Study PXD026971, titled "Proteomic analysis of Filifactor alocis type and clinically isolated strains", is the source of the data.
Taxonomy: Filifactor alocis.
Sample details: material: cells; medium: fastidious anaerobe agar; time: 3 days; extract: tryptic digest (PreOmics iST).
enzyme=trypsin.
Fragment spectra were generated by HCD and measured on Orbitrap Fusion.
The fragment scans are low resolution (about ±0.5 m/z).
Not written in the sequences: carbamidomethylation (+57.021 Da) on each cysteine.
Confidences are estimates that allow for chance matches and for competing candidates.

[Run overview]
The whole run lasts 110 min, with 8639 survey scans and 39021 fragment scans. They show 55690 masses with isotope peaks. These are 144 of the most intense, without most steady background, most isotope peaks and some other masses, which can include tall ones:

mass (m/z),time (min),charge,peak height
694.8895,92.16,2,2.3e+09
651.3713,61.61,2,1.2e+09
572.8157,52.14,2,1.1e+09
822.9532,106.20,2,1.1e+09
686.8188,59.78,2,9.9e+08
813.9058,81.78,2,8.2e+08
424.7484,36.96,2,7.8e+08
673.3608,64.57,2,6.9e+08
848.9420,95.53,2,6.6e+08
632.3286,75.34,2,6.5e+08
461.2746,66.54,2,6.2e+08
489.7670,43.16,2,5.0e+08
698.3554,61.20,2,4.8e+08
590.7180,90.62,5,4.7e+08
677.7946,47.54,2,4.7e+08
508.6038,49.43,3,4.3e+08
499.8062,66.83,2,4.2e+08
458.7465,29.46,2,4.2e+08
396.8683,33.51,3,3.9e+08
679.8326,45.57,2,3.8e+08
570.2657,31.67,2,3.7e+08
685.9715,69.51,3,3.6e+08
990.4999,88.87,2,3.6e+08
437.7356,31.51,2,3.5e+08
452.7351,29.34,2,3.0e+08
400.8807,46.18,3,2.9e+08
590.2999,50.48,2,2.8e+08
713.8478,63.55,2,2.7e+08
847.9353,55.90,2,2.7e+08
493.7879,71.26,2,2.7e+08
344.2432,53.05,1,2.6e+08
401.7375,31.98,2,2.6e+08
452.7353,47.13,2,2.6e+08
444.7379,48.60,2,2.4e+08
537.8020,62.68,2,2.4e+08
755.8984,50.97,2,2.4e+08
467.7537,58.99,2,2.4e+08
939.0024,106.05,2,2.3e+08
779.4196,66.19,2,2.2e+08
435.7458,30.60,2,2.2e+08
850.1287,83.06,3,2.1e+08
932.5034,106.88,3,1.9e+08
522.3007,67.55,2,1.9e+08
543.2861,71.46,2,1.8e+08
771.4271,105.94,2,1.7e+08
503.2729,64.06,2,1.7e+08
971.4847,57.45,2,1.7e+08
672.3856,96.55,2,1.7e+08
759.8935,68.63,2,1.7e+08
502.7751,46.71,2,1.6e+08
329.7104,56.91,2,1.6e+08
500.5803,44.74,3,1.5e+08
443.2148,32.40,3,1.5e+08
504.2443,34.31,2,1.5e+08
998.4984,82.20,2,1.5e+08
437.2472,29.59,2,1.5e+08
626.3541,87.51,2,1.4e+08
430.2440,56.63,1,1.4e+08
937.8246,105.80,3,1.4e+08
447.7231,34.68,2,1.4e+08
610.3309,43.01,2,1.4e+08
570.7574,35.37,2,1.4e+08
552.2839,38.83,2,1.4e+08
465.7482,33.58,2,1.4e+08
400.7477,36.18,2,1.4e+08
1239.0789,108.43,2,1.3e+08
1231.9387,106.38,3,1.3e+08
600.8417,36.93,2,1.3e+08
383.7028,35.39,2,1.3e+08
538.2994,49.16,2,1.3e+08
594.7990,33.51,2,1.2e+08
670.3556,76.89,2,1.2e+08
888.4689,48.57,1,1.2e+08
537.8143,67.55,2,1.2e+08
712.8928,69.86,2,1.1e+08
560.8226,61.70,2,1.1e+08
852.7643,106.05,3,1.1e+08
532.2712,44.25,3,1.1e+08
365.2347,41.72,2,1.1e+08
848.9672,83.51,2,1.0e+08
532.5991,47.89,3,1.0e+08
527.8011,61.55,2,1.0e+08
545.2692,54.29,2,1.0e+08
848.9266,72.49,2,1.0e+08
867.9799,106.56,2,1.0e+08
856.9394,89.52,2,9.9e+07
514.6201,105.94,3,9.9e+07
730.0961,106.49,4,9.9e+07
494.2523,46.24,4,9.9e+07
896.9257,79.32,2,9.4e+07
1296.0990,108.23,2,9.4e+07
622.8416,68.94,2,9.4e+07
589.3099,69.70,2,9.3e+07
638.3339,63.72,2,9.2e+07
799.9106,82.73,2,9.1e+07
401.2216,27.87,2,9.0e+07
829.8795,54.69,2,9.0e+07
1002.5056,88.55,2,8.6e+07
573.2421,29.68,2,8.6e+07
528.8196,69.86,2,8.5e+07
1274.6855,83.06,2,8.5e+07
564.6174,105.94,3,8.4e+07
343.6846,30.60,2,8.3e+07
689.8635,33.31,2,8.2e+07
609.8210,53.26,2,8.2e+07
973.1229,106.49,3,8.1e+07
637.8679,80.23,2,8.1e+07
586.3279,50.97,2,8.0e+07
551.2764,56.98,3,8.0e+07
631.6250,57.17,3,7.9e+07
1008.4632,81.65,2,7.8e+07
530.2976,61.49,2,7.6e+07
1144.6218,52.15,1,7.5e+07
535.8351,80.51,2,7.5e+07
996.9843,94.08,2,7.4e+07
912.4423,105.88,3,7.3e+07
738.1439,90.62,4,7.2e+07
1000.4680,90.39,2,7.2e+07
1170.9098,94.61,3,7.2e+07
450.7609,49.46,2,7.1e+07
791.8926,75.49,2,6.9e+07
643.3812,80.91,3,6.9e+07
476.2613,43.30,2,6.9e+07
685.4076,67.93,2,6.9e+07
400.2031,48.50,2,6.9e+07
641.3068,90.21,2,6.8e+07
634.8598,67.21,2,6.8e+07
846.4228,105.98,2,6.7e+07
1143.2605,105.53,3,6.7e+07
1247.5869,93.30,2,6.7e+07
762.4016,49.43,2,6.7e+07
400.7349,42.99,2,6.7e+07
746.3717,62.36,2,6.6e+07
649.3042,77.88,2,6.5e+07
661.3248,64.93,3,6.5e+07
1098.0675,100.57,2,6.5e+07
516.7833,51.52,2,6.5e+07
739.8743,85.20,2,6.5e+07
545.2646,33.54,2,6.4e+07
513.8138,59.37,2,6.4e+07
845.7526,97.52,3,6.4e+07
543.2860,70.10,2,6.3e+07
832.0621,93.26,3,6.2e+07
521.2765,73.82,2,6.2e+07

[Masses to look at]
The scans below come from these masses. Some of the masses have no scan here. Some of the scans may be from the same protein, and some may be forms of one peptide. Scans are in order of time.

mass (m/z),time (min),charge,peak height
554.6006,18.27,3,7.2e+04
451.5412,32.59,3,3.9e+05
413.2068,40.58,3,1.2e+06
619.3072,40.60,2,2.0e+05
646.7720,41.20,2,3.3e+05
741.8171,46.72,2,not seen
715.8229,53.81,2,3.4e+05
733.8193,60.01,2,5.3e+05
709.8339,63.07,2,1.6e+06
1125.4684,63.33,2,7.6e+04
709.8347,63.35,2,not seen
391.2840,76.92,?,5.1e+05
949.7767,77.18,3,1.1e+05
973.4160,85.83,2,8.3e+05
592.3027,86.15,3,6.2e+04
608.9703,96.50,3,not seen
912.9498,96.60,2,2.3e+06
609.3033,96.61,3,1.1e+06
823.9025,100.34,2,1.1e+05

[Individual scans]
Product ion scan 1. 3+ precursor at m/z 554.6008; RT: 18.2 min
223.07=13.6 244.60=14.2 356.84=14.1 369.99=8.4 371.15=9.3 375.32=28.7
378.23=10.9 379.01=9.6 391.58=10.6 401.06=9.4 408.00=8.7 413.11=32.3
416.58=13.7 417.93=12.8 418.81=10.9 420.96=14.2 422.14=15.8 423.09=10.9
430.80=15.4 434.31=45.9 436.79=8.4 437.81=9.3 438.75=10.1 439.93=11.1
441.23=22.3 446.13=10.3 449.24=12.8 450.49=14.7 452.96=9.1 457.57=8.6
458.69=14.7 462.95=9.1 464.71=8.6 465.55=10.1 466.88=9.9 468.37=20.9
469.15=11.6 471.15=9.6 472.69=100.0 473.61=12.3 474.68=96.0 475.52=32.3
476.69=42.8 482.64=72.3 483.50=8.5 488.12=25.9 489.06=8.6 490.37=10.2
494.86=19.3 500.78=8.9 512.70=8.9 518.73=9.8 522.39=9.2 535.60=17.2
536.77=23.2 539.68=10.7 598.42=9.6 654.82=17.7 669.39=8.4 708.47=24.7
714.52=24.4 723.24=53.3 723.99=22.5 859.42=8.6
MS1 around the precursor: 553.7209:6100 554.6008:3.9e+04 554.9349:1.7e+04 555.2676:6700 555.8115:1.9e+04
Peptide matches: no reliable match

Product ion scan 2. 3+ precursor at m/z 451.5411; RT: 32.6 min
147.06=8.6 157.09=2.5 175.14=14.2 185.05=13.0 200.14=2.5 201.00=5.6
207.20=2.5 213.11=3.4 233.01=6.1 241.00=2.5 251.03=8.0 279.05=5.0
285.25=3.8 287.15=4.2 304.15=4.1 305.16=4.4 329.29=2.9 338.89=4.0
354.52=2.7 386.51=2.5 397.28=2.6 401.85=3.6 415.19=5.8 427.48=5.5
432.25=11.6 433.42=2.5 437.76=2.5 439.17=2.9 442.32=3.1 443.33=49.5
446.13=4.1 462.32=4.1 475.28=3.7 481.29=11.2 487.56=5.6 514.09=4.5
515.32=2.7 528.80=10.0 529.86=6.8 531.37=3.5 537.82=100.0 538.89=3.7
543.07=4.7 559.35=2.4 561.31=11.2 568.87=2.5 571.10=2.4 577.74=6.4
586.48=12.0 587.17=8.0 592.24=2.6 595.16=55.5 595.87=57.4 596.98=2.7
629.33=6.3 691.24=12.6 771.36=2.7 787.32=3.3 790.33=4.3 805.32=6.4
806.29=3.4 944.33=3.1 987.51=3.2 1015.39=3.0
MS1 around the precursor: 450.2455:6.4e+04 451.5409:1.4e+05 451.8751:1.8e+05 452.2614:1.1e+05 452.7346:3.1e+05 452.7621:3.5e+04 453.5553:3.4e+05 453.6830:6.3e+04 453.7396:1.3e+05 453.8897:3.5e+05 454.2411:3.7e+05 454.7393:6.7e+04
Peptide matches:
  YDLREDEQER (99%)
Protein: DUF4153 domain-containing protein (HMPREF0389_01464, D6GTM6)
Fragment matches: y1-H2O at 157.09; y1 at 175.14; a2 at 251.03; b2 at 279.05; y2-NH3 at 287.15; y2 at 304.15; y3-NH3 at 415.19; y3 at 432.25; y3 isotope at 433.42; y7^2+ at 481.29; y8-H2O^2+ at 528.80; y8^2+ at 537.82; y4 at 561.31; y9-H2O^2+ at 586.48; y9^2+ at 595.16; y6-H2O at 787.32; y6 at 805.32; y6 isotope at 806.29

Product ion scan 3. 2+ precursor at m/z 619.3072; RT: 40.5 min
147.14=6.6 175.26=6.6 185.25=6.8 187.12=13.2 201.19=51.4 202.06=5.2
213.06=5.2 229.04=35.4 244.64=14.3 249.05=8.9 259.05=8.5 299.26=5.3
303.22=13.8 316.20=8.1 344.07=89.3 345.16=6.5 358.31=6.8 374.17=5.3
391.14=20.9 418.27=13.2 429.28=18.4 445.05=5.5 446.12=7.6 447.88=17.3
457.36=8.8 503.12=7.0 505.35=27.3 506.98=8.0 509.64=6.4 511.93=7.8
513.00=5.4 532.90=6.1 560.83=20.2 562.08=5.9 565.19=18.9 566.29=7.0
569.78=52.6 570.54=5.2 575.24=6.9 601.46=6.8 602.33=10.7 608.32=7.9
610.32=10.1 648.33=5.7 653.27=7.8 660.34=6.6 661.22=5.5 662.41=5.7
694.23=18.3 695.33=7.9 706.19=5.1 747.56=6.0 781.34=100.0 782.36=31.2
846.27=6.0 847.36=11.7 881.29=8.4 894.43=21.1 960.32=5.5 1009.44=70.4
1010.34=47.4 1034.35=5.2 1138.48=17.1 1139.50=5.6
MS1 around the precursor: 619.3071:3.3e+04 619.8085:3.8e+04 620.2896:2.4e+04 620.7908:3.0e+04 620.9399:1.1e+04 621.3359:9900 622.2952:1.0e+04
Peptide matches:
  VEDISEFDRK (99%)
Protein: DUF4153 domain-containing protein (HMPREF0389_01464, D6GTM6)
Fragment matches: y1 at 147.14; a2 at 201.19; b2 at 229.04; y2 at 303.22; a3 at 316.20; b3 at 344.07; y6^2+ at 391.14; y3 at 418.27; a4 at 429.28; y7^2+ at 447.88; b4 at 457.36; y8^2+ at 505.35; y9-H2O^2+ at 560.83; y4 at 565.19; y4 isotope at 566.29; y9^2+ at 569.78; parent-H2O^2+ at 610.32; y5 at 694.23; y5 isotope at 695.33; y6 at 781.34; y6 isotope at 782.36; y7 at 894.43; y8 at 1009.44; y8 isotope at 1010.34; y9 at 1138.48; y9 isotope at 1139.50

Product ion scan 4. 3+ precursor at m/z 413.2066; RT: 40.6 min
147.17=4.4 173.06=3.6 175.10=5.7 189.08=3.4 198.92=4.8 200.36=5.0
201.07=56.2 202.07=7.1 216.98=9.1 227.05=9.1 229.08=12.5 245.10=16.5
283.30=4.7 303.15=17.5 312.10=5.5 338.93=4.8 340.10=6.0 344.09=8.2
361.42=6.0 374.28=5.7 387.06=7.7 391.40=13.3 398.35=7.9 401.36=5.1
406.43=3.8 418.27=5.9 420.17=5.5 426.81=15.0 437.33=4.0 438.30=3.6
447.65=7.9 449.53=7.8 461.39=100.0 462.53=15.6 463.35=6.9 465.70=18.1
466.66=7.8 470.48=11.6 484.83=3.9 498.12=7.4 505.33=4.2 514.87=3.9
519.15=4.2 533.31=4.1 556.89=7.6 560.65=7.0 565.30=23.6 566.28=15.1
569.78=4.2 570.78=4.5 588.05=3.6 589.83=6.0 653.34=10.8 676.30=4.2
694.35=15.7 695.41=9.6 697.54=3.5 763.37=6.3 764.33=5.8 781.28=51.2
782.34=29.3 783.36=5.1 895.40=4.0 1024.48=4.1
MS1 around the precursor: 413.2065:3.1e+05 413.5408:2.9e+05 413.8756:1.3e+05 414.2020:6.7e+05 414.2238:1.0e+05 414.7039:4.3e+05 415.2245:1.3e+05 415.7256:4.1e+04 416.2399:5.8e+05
The same neutral mass as scan 3, in a different charge state and at about the same time. Recurring here: scan 3's y3, y4, y5, y6, y6^2+, y7^2+, y8^2+ and y9^2+.
Peptide matches:
  VEDISEFDRK (99%)
Protein: DUF4153 domain-containing protein (HMPREF0389_01464, D6GTM6)
Fragment matches: y1 at 147.17; a2 at 201.07; b2 at 229.08; y2 at 303.15; b3 at 344.09; y6^2+ at 391.40; y3 at 418.27; y7^2+ at 447.65; y8^2+ at 505.33; y4 at 565.30; y9^2+ at 569.78; y5-H2O at 676.30; y5 at 694.35; y6-H2O at 763.37; y6 at 781.28; y6 isotope at 782.34

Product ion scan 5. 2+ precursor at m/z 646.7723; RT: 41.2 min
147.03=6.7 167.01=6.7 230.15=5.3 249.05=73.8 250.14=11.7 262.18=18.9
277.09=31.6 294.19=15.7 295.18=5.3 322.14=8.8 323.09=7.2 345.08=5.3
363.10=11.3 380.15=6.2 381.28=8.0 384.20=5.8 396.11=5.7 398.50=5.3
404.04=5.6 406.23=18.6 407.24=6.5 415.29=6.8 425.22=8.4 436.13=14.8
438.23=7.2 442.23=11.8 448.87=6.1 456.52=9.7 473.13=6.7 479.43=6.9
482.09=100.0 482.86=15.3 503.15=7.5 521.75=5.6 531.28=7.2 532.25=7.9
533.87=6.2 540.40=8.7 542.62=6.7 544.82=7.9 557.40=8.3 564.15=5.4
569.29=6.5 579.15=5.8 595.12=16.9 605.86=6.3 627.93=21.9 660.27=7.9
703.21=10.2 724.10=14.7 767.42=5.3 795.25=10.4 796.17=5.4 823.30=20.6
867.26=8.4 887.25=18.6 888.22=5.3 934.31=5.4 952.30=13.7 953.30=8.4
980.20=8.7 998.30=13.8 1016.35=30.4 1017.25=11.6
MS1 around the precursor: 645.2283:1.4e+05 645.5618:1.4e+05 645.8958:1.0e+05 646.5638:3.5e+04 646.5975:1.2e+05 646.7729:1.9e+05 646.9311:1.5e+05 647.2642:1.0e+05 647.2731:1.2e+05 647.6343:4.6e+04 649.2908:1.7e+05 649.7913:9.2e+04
Peptide matches:
  YLEYEGEDM(ox)K (99%)
Protein: DUF4153 domain-containing protein (HMPREF0389_01464, D6GTM6)
Fragment matches: y1 at 147.03; a2 at 249.05; b2 at 277.09; y2 at 294.19; b3 at 406.23; b3 isotope at 407.24; b4 at 569.29; y5 at 595.12; y6 at 724.10; y7 at 887.25; y7 isotope at 888.22; y8-H2O at 998.30; y8 at 1016.35; y8 isotope at 1017.25

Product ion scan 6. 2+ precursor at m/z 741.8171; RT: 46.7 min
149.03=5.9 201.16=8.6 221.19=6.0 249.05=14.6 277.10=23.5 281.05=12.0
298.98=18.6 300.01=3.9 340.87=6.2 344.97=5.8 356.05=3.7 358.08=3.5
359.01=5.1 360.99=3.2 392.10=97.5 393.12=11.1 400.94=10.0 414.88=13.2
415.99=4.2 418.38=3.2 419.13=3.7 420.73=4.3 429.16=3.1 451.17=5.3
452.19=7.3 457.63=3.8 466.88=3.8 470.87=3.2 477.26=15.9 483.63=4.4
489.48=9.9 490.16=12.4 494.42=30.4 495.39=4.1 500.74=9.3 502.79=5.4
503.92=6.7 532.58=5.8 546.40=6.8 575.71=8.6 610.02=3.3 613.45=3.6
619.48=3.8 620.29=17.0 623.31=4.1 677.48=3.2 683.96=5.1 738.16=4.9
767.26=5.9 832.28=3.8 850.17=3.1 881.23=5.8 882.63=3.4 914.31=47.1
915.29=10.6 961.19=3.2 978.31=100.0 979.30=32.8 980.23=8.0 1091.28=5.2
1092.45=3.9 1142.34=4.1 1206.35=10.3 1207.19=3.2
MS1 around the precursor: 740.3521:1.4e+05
Peptide matches:
  FEDIPNM(ox)PCSEK (99%)
Protein: DUF4153 domain-containing protein (HMPREF0389_01464, D6GTM6)
Fragment matches: a2 at 249.05; b2 at 277.10; b3 at 392.10; b3 isotope at 393.12; a4 at 477.26; y8^2+ at 490.16; y9^2+ at 546.40; y5 at 620.29; y6 at 767.26; y7 at 881.23; y8 at 978.31; y8 isotope at 979.30; y10 at 1206.35; y10 isotope at 1207.19

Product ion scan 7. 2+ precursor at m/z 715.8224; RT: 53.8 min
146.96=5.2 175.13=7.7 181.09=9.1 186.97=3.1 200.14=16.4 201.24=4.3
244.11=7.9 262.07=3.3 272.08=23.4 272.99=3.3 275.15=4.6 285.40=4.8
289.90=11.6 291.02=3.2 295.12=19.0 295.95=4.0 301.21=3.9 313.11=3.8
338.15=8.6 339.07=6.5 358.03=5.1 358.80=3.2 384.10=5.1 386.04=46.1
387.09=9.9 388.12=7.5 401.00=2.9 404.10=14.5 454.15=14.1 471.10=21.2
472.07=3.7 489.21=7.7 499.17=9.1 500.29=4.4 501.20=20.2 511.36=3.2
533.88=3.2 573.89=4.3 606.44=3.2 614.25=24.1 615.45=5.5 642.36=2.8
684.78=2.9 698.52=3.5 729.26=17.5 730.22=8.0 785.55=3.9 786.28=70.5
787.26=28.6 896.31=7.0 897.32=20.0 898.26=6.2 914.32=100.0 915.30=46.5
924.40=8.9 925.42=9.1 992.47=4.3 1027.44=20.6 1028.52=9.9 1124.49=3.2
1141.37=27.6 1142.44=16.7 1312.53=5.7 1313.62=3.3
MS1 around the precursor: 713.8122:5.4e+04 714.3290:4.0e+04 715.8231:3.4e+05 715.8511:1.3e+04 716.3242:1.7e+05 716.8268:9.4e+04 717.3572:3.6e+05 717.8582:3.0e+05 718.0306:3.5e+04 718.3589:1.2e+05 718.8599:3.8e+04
Peptide matches:
  ECNIQGDIYYR (99%)
Protein: DUF4153 domain-containing protein (HMPREF0389_01464, D6GTM6)
Fragment matches: y1 at 175.13; a2 at 262.07; b2-H2O at 272.08; b2 at 289.90; y2 at 338.15; b3-H2O at 386.04; b3 at 404.10; a4 at 489.21; b4-H2O at 499.17; y3 at 501.20; y4 at 614.25; y5 at 729.26; y5 isotope at 730.22; y6 at 786.28; y6 isotope at 787.26; y7-H2O at 896.31; y7-NH3 at 897.32; y7-NH3 isotope at 898.26; y7 at 914.32; y7 isotope at 915.30; y8 at 1027.44; y8 isotope at 1028.52; y9-NH3 at 1124.49; y9 at 1141.37; y9 isotope at 1142.44

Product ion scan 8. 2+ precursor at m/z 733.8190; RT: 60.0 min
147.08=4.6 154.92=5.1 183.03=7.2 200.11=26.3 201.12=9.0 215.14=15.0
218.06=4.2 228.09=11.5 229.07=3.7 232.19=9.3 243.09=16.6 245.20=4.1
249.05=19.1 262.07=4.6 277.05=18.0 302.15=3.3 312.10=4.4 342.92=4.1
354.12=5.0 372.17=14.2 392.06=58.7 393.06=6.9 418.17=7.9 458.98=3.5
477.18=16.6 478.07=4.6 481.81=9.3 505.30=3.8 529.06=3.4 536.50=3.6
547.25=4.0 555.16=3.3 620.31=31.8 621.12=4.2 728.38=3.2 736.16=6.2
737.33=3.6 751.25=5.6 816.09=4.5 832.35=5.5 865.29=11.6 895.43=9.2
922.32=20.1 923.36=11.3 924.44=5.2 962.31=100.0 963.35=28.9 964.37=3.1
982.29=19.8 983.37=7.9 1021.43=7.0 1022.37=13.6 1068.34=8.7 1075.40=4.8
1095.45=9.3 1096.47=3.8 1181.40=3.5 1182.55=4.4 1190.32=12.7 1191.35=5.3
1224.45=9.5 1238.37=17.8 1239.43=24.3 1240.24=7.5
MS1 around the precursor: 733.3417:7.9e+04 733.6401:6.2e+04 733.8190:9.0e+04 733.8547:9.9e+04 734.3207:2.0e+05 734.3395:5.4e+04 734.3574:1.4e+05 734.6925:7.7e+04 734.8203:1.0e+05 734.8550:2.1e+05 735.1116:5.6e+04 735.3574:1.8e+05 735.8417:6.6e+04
Compared with scan 6, this peptide measures about 16.00 Da lighter. Shared peaks include scan 6's b2, b3 and y5. Moved by the same mass, divided by the ion's charge: that scan's y6 to 751.25, y7 to 865.29, y8 to 962.31, y8^2+ to 481.81, y10 to 1190.32.
Peptide matches:
  FEDIPNMPCSEK (99%)
Protein: DUF4153 domain-containing protein (HMPREF0389_01464, D6GTM6)
Fragment matches: y1 at 147.08; a2 at 249.05; b2 at 277.05; b3 at 392.06; b3 isotope at 393.06; a4 at 477.18; y8^2+ at 481.81; b4 at 505.30; y5 at 620.31; y5 isotope at 621.12; y6 at 751.25; y7 at 865.29; y8 at 962.31; y8 isotope at 963.35; y9 at 1075.40; y10 at 1190.32

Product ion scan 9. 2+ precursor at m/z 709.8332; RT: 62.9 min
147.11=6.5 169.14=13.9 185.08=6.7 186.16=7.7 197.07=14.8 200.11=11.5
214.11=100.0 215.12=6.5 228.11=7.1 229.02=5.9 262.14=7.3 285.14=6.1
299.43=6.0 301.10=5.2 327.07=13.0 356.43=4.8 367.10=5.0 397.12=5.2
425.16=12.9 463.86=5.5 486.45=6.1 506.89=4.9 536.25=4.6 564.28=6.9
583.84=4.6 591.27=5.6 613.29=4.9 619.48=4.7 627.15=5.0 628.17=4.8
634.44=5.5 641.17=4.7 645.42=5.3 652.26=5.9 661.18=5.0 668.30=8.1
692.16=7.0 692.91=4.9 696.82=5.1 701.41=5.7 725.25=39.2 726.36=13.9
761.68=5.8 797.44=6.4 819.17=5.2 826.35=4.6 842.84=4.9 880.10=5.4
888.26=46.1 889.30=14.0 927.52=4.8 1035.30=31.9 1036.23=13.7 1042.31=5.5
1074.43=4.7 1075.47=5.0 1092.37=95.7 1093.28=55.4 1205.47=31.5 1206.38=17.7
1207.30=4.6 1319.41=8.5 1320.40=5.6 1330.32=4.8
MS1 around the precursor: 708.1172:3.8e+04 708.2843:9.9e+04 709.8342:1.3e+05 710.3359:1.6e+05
Peptide matches:
  VNIGFYGNEYDK (99%)
Protein: DUF4153 domain-containing protein (HMPREF0389_01464, D6GTM6)
Fragment matches: y1 at 147.11; a2 at 186.16; b2-NH3 at 197.07; b2 at 214.11; y2 at 262.14; b3 at 327.07; b4-NH3 at 367.10; y3 at 425.16; y4-H2O at 536.25; y5 at 668.30; y6 at 725.25; y6 isotope at 726.36; y7 at 888.26; y7 isotope at 889.30; y8 at 1035.30; y8 isotope at 1036.23; y9-H2O at 1074.43; y9-NH3 at 1075.47; y9 at 1092.37; y9 isotope at 1093.28; y10 at 1205.47; y10 isotope at 1206.38; y11 at 1319.41; y11 isotope at 1320.40

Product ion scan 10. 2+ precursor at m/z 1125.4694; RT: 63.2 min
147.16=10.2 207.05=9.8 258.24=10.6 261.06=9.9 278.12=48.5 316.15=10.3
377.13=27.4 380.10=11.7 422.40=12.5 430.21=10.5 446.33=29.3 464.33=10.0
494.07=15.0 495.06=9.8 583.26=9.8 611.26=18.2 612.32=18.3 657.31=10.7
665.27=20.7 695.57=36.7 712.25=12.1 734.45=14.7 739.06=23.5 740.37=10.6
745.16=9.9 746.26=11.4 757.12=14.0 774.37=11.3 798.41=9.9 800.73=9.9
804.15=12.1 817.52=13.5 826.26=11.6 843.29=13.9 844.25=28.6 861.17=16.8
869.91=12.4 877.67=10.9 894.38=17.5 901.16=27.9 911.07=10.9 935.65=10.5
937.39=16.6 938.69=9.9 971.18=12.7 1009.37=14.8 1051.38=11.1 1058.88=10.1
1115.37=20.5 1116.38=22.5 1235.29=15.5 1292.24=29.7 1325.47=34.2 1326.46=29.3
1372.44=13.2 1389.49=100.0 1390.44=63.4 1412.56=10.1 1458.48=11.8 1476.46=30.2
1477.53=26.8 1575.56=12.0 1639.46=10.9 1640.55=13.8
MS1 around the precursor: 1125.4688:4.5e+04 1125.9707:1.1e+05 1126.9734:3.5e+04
Peptide matches:
  YNVSFYSPGPEDNDM(ox)QDQK (99%)
Protein: DUF4153 domain-containing protein (HMPREF0389_01464, D6GTM6)
Fragment matches: y1 at 147.16; b2-NH3 at 261.06; b2 at 278.12; b3 at 377.13; b4-H2O at 446.33; b4 at 464.33; a5 at 583.26; b5 at 611.26; y5 at 665.27; y12^2+ at 695.57; y13^2+ at 739.06; a6 at 746.26; b6-NH3 at 757.12; b6 at 774.37; b7-H2O at 843.29; b7-NH3 at 844.25; b7 at 861.17; y7 at 894.38; y16^2+ at 937.39; y8 at 1009.37; parent-H2O^2+ at 1116.38; y10 at 1235.29; y11 at 1292.24; y12-NH3 at 1372.44; y12 at 1389.49; y12 isotope at 1390.44; y13-H2O at 1458.48; y13 at 1476.46; y13 isotope at 1477.53; y14 at 1639.46; y14 isotope at 1640.55

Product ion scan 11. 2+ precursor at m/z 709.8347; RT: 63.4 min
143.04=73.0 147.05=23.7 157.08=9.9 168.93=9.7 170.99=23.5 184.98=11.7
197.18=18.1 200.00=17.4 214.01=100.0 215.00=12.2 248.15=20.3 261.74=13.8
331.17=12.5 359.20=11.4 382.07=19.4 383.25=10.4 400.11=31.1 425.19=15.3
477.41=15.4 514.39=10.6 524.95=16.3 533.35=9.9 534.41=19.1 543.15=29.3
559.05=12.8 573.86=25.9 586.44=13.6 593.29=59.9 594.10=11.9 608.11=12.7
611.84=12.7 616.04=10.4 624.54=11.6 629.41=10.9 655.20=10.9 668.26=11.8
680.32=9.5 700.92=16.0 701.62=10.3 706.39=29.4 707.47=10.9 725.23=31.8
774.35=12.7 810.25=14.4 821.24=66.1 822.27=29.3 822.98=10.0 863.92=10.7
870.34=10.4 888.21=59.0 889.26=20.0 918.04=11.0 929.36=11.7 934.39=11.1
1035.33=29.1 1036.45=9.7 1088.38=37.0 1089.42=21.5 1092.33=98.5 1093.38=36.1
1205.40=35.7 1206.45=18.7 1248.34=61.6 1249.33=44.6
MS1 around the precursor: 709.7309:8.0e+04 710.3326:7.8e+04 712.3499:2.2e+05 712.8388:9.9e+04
Same precursor as scan 9 and at about the same time. Recurring here: that scan's y1, y3, y5, y6, y7, y8, y9 and y10.
Peptide matches:
  VNIGFYGNEYDK (99%)
Protein: DUF4153 domain-containing protein (HMPREF0389_01464, D6GTM6)
Fragment matches: y1 at 147.05; b2 at 214.01; y3 at 425.19; y5 at 668.26; parent-H2O^2+ at 700.92; y6 at 725.23; y7 at 888.21; y7 isotope at 889.26; y8 at 1035.33; y8 isotope at 1036.45; y9 at 1092.33; y9 isotope at 1093.38; y10 at 1205.40; y10 isotope at 1206.45

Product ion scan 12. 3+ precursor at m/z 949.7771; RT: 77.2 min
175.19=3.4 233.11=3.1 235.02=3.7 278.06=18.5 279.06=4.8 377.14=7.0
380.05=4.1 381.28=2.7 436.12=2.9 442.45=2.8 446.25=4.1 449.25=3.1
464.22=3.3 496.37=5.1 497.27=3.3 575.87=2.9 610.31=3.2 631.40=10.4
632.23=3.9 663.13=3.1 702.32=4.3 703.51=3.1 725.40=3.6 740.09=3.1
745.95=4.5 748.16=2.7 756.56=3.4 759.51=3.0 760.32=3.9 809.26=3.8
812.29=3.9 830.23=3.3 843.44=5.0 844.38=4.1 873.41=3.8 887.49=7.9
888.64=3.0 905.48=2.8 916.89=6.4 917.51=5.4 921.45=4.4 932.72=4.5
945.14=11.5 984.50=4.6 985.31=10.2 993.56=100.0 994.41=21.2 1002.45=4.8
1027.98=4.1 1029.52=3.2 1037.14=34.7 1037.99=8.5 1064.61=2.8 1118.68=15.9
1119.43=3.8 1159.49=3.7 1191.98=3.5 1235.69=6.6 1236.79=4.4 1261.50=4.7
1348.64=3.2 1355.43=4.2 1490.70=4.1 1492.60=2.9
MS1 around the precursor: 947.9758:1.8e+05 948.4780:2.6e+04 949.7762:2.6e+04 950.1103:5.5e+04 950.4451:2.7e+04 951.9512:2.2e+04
Peptide matches:
  YNVSFYSPGPEDNDMQDQKPFIVR at M+1 (99%)
Protein: DUF4153 domain-containing protein (HMPREF0389_01464, D6GTM6)
Fragment matches: y1 at 175.19; b2 at 278.06; b3 at 377.14; b4-H2O at 446.25; b4 at 464.22; y5 at 631.40; y5 isotope at 632.23; y6 at 759.51; y7 at 887.49; y7 isotope at 888.64; y16^2+ at 945.14; y17-NH3^2+ or y8-NH3 at 985.31; y17^2+ at 993.56; y8 at 1002.45; y18^2+ at 1037.14; y19^2+ at 1118.68; y20^2+ at 1191.98; y21^2+ at 1235.69; y12 at 1490.70

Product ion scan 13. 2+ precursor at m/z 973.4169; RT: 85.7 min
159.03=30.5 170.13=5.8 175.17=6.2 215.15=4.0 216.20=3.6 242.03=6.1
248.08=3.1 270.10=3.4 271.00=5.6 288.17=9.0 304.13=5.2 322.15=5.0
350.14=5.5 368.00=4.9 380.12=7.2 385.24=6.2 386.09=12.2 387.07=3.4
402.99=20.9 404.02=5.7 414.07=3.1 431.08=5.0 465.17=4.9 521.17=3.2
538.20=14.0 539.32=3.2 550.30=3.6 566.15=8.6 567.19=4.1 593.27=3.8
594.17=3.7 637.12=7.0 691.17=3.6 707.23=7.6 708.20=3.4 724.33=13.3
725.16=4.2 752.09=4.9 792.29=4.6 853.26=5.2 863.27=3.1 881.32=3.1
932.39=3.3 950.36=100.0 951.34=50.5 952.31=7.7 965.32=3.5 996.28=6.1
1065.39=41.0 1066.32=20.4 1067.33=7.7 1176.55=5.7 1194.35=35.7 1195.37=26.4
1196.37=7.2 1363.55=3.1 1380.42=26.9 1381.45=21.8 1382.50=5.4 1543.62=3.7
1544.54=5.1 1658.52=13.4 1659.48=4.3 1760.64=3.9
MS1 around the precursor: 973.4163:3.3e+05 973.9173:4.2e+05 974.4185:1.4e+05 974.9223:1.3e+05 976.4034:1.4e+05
Peptide matches:
  WTDYWEDPESSFVER (95%)
Protein: DUF4153 domain-containing protein (HMPREF0389_01464, D6GTM6)
Fragment matches: y1 at 175.17; b2-H2O at 270.10; b2 at 288.17; y2 at 304.13; y3-NH3 or b3-NH3 at 386.09; b3 at 402.99; b3 isotope at 404.02; a4 at 538.20; y4 at 550.30; b4 at 566.15; b4 isotope at 567.19; y5 at 637.12; y6-NH3 at 707.23; y6-NH3 isotope at 708.20; y6 at 724.33; y6 isotope at 725.16; b5 at 752.09; b6-H2O at 863.27; b6 at 881.32; y8-H2O at 932.39; y8 at 950.36; y8 isotope at 951.34; b7 at 996.28; y9 at 1065.39; y9 isotope at 1066.32; y10-H2O at 1176.55; y10 at 1194.35; y10 isotope at 1195.37; y11-NH3 at 1363.55; y11 at 1380.42; y11 isotope at 1381.45; y13 at 1658.52; y13 isotope at 1659.48

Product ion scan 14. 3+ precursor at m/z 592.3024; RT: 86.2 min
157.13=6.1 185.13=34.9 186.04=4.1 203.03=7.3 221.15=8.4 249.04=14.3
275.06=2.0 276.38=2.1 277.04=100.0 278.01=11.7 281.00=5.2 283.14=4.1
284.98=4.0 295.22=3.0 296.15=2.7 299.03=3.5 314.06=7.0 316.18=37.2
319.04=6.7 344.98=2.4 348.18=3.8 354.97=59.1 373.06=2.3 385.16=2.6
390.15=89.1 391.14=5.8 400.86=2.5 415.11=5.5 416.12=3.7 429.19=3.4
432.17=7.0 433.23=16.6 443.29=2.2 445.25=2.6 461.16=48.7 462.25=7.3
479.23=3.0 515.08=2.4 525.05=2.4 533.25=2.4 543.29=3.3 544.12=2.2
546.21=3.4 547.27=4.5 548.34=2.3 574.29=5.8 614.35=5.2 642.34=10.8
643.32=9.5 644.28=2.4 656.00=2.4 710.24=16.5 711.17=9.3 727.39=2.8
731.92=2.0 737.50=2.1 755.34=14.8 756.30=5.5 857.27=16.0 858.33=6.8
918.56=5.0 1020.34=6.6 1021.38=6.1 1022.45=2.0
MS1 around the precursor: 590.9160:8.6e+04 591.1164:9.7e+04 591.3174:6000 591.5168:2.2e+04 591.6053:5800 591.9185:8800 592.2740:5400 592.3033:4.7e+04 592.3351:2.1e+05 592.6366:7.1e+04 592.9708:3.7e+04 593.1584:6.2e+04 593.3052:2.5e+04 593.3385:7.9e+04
Peptide matches:
  KEDGLVLYFYDLGDK (99%)
Protein: DUF4153 domain-containing protein (HMPREF0389_01464, D6GTM6)
Fragment matches: y3 at 319.04; b3 at 373.06; y4-NH3 at 415.11; y7^2+ at 429.19; y4 at 432.17; b9^2+ at 533.25; b5 at 543.29; y5 at 547.27; b6 at 642.34; y6 at 710.24; y6 isotope at 711.17; b7 at 755.34; b7 isotope at 756.30; y7 at 857.27; y7 isotope at 858.33; y8 at 1020.34

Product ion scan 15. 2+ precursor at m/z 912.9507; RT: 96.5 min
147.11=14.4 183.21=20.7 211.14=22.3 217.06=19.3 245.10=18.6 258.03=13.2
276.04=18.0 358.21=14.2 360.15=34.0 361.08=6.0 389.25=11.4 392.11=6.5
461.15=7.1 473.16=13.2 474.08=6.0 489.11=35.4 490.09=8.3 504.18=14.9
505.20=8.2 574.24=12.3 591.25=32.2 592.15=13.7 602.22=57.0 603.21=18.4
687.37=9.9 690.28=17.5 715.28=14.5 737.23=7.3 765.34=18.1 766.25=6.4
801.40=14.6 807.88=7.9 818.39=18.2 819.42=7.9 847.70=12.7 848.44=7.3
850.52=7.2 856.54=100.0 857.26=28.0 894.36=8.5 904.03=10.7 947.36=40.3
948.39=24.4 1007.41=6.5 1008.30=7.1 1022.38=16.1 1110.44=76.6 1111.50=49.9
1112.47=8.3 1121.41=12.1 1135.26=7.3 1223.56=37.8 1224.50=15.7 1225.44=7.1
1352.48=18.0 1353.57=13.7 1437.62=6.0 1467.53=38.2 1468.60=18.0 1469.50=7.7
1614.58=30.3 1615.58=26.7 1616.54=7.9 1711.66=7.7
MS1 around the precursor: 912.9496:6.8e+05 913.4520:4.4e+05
Peptide matches:
  IPFDELYEQVSDLEK (99%)
Protein: DUF4153 domain-containing protein (HMPREF0389_01464, D6GTM6)
Fragment matches: y1 at 147.11; a2 at 183.21; b2 at 211.14; y2-H2O at 258.03; y2 at 276.04; b3 at 358.21; y3 at 389.25; b4 at 473.16; y4 at 504.18; a5 or y5-NH3 at 574.24; y5 at 591.25; y5 isotope at 592.15; b5 at 602.22; b5 isotope at 603.21; a6 at 687.37; y6 at 690.28; b6 at 715.28; y7-NH3 at 801.40; y13^2+ at 807.88; y7 at 818.39; y7 isotope at 819.42; y14^2+ at 856.54; parent-H2O^2+ at 904.03; y8 at 947.36; y8 isotope at 948.39; b8 at 1007.41; y9 at 1110.44; y9 isotope at 1111.50; y10 at 1223.56; y10 isotope at 1224.50; y11 at 1352.48; y11 isotope at 1353.57; y12 at 1467.53; y12 isotope at 1468.60; y13 at 1614.58; y13 isotope at 1615.58; y14 at 1711.66

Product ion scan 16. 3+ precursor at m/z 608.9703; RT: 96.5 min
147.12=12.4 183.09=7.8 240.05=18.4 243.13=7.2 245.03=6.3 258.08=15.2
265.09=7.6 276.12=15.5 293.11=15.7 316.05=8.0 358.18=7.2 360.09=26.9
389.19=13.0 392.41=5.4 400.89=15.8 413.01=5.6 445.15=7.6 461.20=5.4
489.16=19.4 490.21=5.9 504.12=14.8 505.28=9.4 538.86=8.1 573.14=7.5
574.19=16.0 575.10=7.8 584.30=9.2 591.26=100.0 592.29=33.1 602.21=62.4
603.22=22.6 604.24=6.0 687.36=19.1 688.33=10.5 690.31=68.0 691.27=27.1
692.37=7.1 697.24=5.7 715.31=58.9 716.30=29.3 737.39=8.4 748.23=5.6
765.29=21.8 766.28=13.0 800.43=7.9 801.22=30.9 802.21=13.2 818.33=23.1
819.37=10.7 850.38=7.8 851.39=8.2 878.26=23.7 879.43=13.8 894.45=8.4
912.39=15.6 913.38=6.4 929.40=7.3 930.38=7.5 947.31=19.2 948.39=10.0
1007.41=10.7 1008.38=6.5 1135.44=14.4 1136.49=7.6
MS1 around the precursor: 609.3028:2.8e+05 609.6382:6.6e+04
The same neutral mass as scan 15, in a different charge state and at about the same time. Recurring here: scan 15's b8, y1, y2, y3, y5, y6, y7 and y8.
Peptide matches:
  IPFDELYEQVSDLEK (99%)
Protein: DUF4153 domain-containing protein (HMPREF0389_01464, D6GTM6)
Fragment matches: y1 at 147.12; a2 at 183.09; y2-H2O at 258.08; y2 at 276.12; b3 at 358.18; y3 at 389.19; a4 at 445.15; y4 or b8^2+ at 504.12; y5-H2O at 573.14; y5-NH3 or a5 at 574.19; b5-H2O at 584.30; y5 at 591.26; y5 isotope at 592.29; b5 at 602.21; b5 isotope at 603.22; y6 at 690.31; y6 isotope at 691.27; b6-H2O at 697.24; b6 at 715.31; b6 isotope at 716.30; y7-H2O at 800.43; y7 at 818.33; y7 isotope at 819.37; b7 at 878.26; b7 isotope at 879.43; y8-H2O at 929.40; y8-NH3 at 930.38; y8 at 947.31; y8 isotope at 948.39; b8 at 1007.41; b8 isotope at 1008.38; b9 at 1135.44; b9 isotope at 1136.49

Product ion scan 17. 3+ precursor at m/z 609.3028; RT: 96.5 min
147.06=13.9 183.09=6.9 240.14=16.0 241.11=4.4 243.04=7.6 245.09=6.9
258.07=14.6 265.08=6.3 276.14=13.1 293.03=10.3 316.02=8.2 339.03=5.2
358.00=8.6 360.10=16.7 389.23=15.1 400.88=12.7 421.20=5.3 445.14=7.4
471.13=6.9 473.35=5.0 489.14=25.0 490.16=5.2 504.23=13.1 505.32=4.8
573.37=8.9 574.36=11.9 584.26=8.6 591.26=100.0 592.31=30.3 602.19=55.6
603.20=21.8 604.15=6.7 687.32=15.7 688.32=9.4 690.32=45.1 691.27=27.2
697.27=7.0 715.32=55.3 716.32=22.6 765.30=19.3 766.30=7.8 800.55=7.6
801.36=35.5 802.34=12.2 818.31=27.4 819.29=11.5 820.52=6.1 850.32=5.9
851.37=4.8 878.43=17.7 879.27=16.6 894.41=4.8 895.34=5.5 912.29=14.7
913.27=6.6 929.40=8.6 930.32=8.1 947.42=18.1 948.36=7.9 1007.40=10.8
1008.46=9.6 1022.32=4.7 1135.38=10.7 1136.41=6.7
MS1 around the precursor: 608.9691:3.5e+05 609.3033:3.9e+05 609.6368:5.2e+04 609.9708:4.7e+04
Peptide matches:
  IPFDELYEQVSDLEK at M+1 (99%)
Protein: DUF4153 domain-containing protein (HMPREF0389_01464, D6GTM6)
Fragment matches: y1 at 147.06; a2 at 183.09; y2-H2O at 258.07; y2 at 276.14; y3 at 389.23; y7-H2O^2+ at 400.88; y4 at 504.23; y4 isotope at 505.32; b5-H2O at 584.26; y5 at 591.26; y5 isotope at 592.31; b5 at 602.19; b5 isotope at 603.20; a6 at 687.32; y6 at 690.32; b6-H2O at 697.27; b6 at 715.32; b6 isotope at 716.32; y7-NH3 at 801.36; y7-NH3 isotope at 802.34; y7 at 818.31; y7 isotope at 819.29; b7 at 878.43; y8-H2O at 929.40; y8 at 947.42; y8 isotope at 948.36; b8 at 1007.40; b9 at 1135.38; b9 isotope at 1136.41

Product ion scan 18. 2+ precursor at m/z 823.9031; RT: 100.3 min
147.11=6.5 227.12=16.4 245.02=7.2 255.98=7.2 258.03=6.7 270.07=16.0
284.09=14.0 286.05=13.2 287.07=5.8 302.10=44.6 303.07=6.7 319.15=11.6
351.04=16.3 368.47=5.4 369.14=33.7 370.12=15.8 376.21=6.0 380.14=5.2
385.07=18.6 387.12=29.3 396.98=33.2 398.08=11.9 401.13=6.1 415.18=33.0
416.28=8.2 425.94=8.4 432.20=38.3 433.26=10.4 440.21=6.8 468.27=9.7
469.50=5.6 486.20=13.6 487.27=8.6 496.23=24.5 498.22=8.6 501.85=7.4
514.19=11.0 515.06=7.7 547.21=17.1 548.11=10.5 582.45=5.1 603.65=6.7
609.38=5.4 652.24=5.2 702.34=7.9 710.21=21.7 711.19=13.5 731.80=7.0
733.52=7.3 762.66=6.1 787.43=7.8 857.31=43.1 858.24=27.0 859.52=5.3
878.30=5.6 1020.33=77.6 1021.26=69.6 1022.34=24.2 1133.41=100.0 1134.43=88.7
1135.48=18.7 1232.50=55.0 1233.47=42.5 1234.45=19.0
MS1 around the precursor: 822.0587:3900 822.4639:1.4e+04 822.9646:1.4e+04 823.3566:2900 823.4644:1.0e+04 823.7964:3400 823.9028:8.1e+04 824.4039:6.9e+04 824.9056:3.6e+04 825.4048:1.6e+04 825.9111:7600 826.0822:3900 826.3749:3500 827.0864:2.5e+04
Compared with scan 14, the neutral mass is about 128.09 Da lighter. Shared peaks include that scan's y3, y4, y5, y6, y7 and y8. Shifted by that mass: scan 14's b5 to 415.18 (b4 here), b6 to 514.19 (b5 here).
Peptide matches:
  EDGLVLYFYDLGDK (99%)
Protein: DUF4153 domain-containing protein (HMPREF0389_01464, D6GTM6)
Fragment matches: y1 at 147.11; b2-H2O at 227.12; b3-H2O at 284.09; b3 at 302.10; y3 at 319.15; a4 at 387.12; b4 at 415.18; b4 isotope at 416.28; y4 at 432.20; y4 isotope at 433.26; a5 at 486.20; b5-H2O at 496.23; b5 at 514.19; y5 at 547.21; b6-H2O at 609.38; y6 at 710.21; y7 at 857.31; y7 isotope at 858.24; y8 at 1020.33; y9 at 1133.41; y9 isotope at 1134.43; y10 at 1232.50; y10 isotope at 1233.47

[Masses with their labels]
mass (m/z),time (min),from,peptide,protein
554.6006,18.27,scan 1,unknown,-
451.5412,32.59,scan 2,YDLREDEQER,DUF4153 domain-containing protein (D6GTM6)
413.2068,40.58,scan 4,VEDISEFDRK,DUF4153 domain-containing protein (D6GTM6)
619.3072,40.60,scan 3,VEDISEFDRK,DUF4153 domain-containing protein (D6GTM6)
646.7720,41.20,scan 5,YLEYEGEDM(ox)K,DUF4153 domain-containing protein (D6GTM6)
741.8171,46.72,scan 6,FEDIPNM(ox)PCSEK,DUF4153 domain-containing protein (D6GTM6)
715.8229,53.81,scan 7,ECNIQGDIYYR,DUF4153 domain-containing protein (D6GTM6)
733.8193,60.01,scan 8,FEDIPNMPCSEK,DUF4153 domain-containing protein (D6GTM6)
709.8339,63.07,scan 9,VNIGFYGNEYDK,DUF4153 domain-containing protein (D6GTM6)
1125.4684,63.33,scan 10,YNVSFYSPGPEDNDM(ox)QDQK,DUF4153 domain-containing protein (D6GTM6)
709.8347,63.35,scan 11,VNIGFYGNEYDK,DUF4153 domain-containing protein (D6GTM6)
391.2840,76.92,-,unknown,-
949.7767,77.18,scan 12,YNVSFYSPGPEDNDMQDQKPFIVR at M+1,DUF4153 domain-containing protein (D6GTM6)
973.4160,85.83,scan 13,WTDYWEDPESSFVER,DUF4153 domain-containing protein (D6GTM6)
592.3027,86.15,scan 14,KEDGLVLYFYDLGDK,DUF4153 domain-containing protein (D6GTM6)
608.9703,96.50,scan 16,IPFDELYEQVSDLEK,DUF4153 domain-containing protein (D6GTM6)
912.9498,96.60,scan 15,IPFDELYEQVSDLEK,DUF4153 domain-containing protein (D6GTM6)
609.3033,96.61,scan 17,IPFDELYEQVSDLEK at M+1,DUF4153 domain-containing protein (D6GTM6)
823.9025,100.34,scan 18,EDGLVLYFYDLGDK,DUF4153 domain-containing protein (D6GTM6)

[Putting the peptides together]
- Scans 2, 3, 4, 5, 6, 7, 8, 9, 10, 11, 12, 13, 14, 15, 16, 17 and 18: 12 peptides of DUF4153 domain-containing protein (HMPREF0389_01464, D6GTM6). These scans cover residues 406-415, 429-440, 454-529, 535-549, 560-569 and 594-604 of its 607 residues.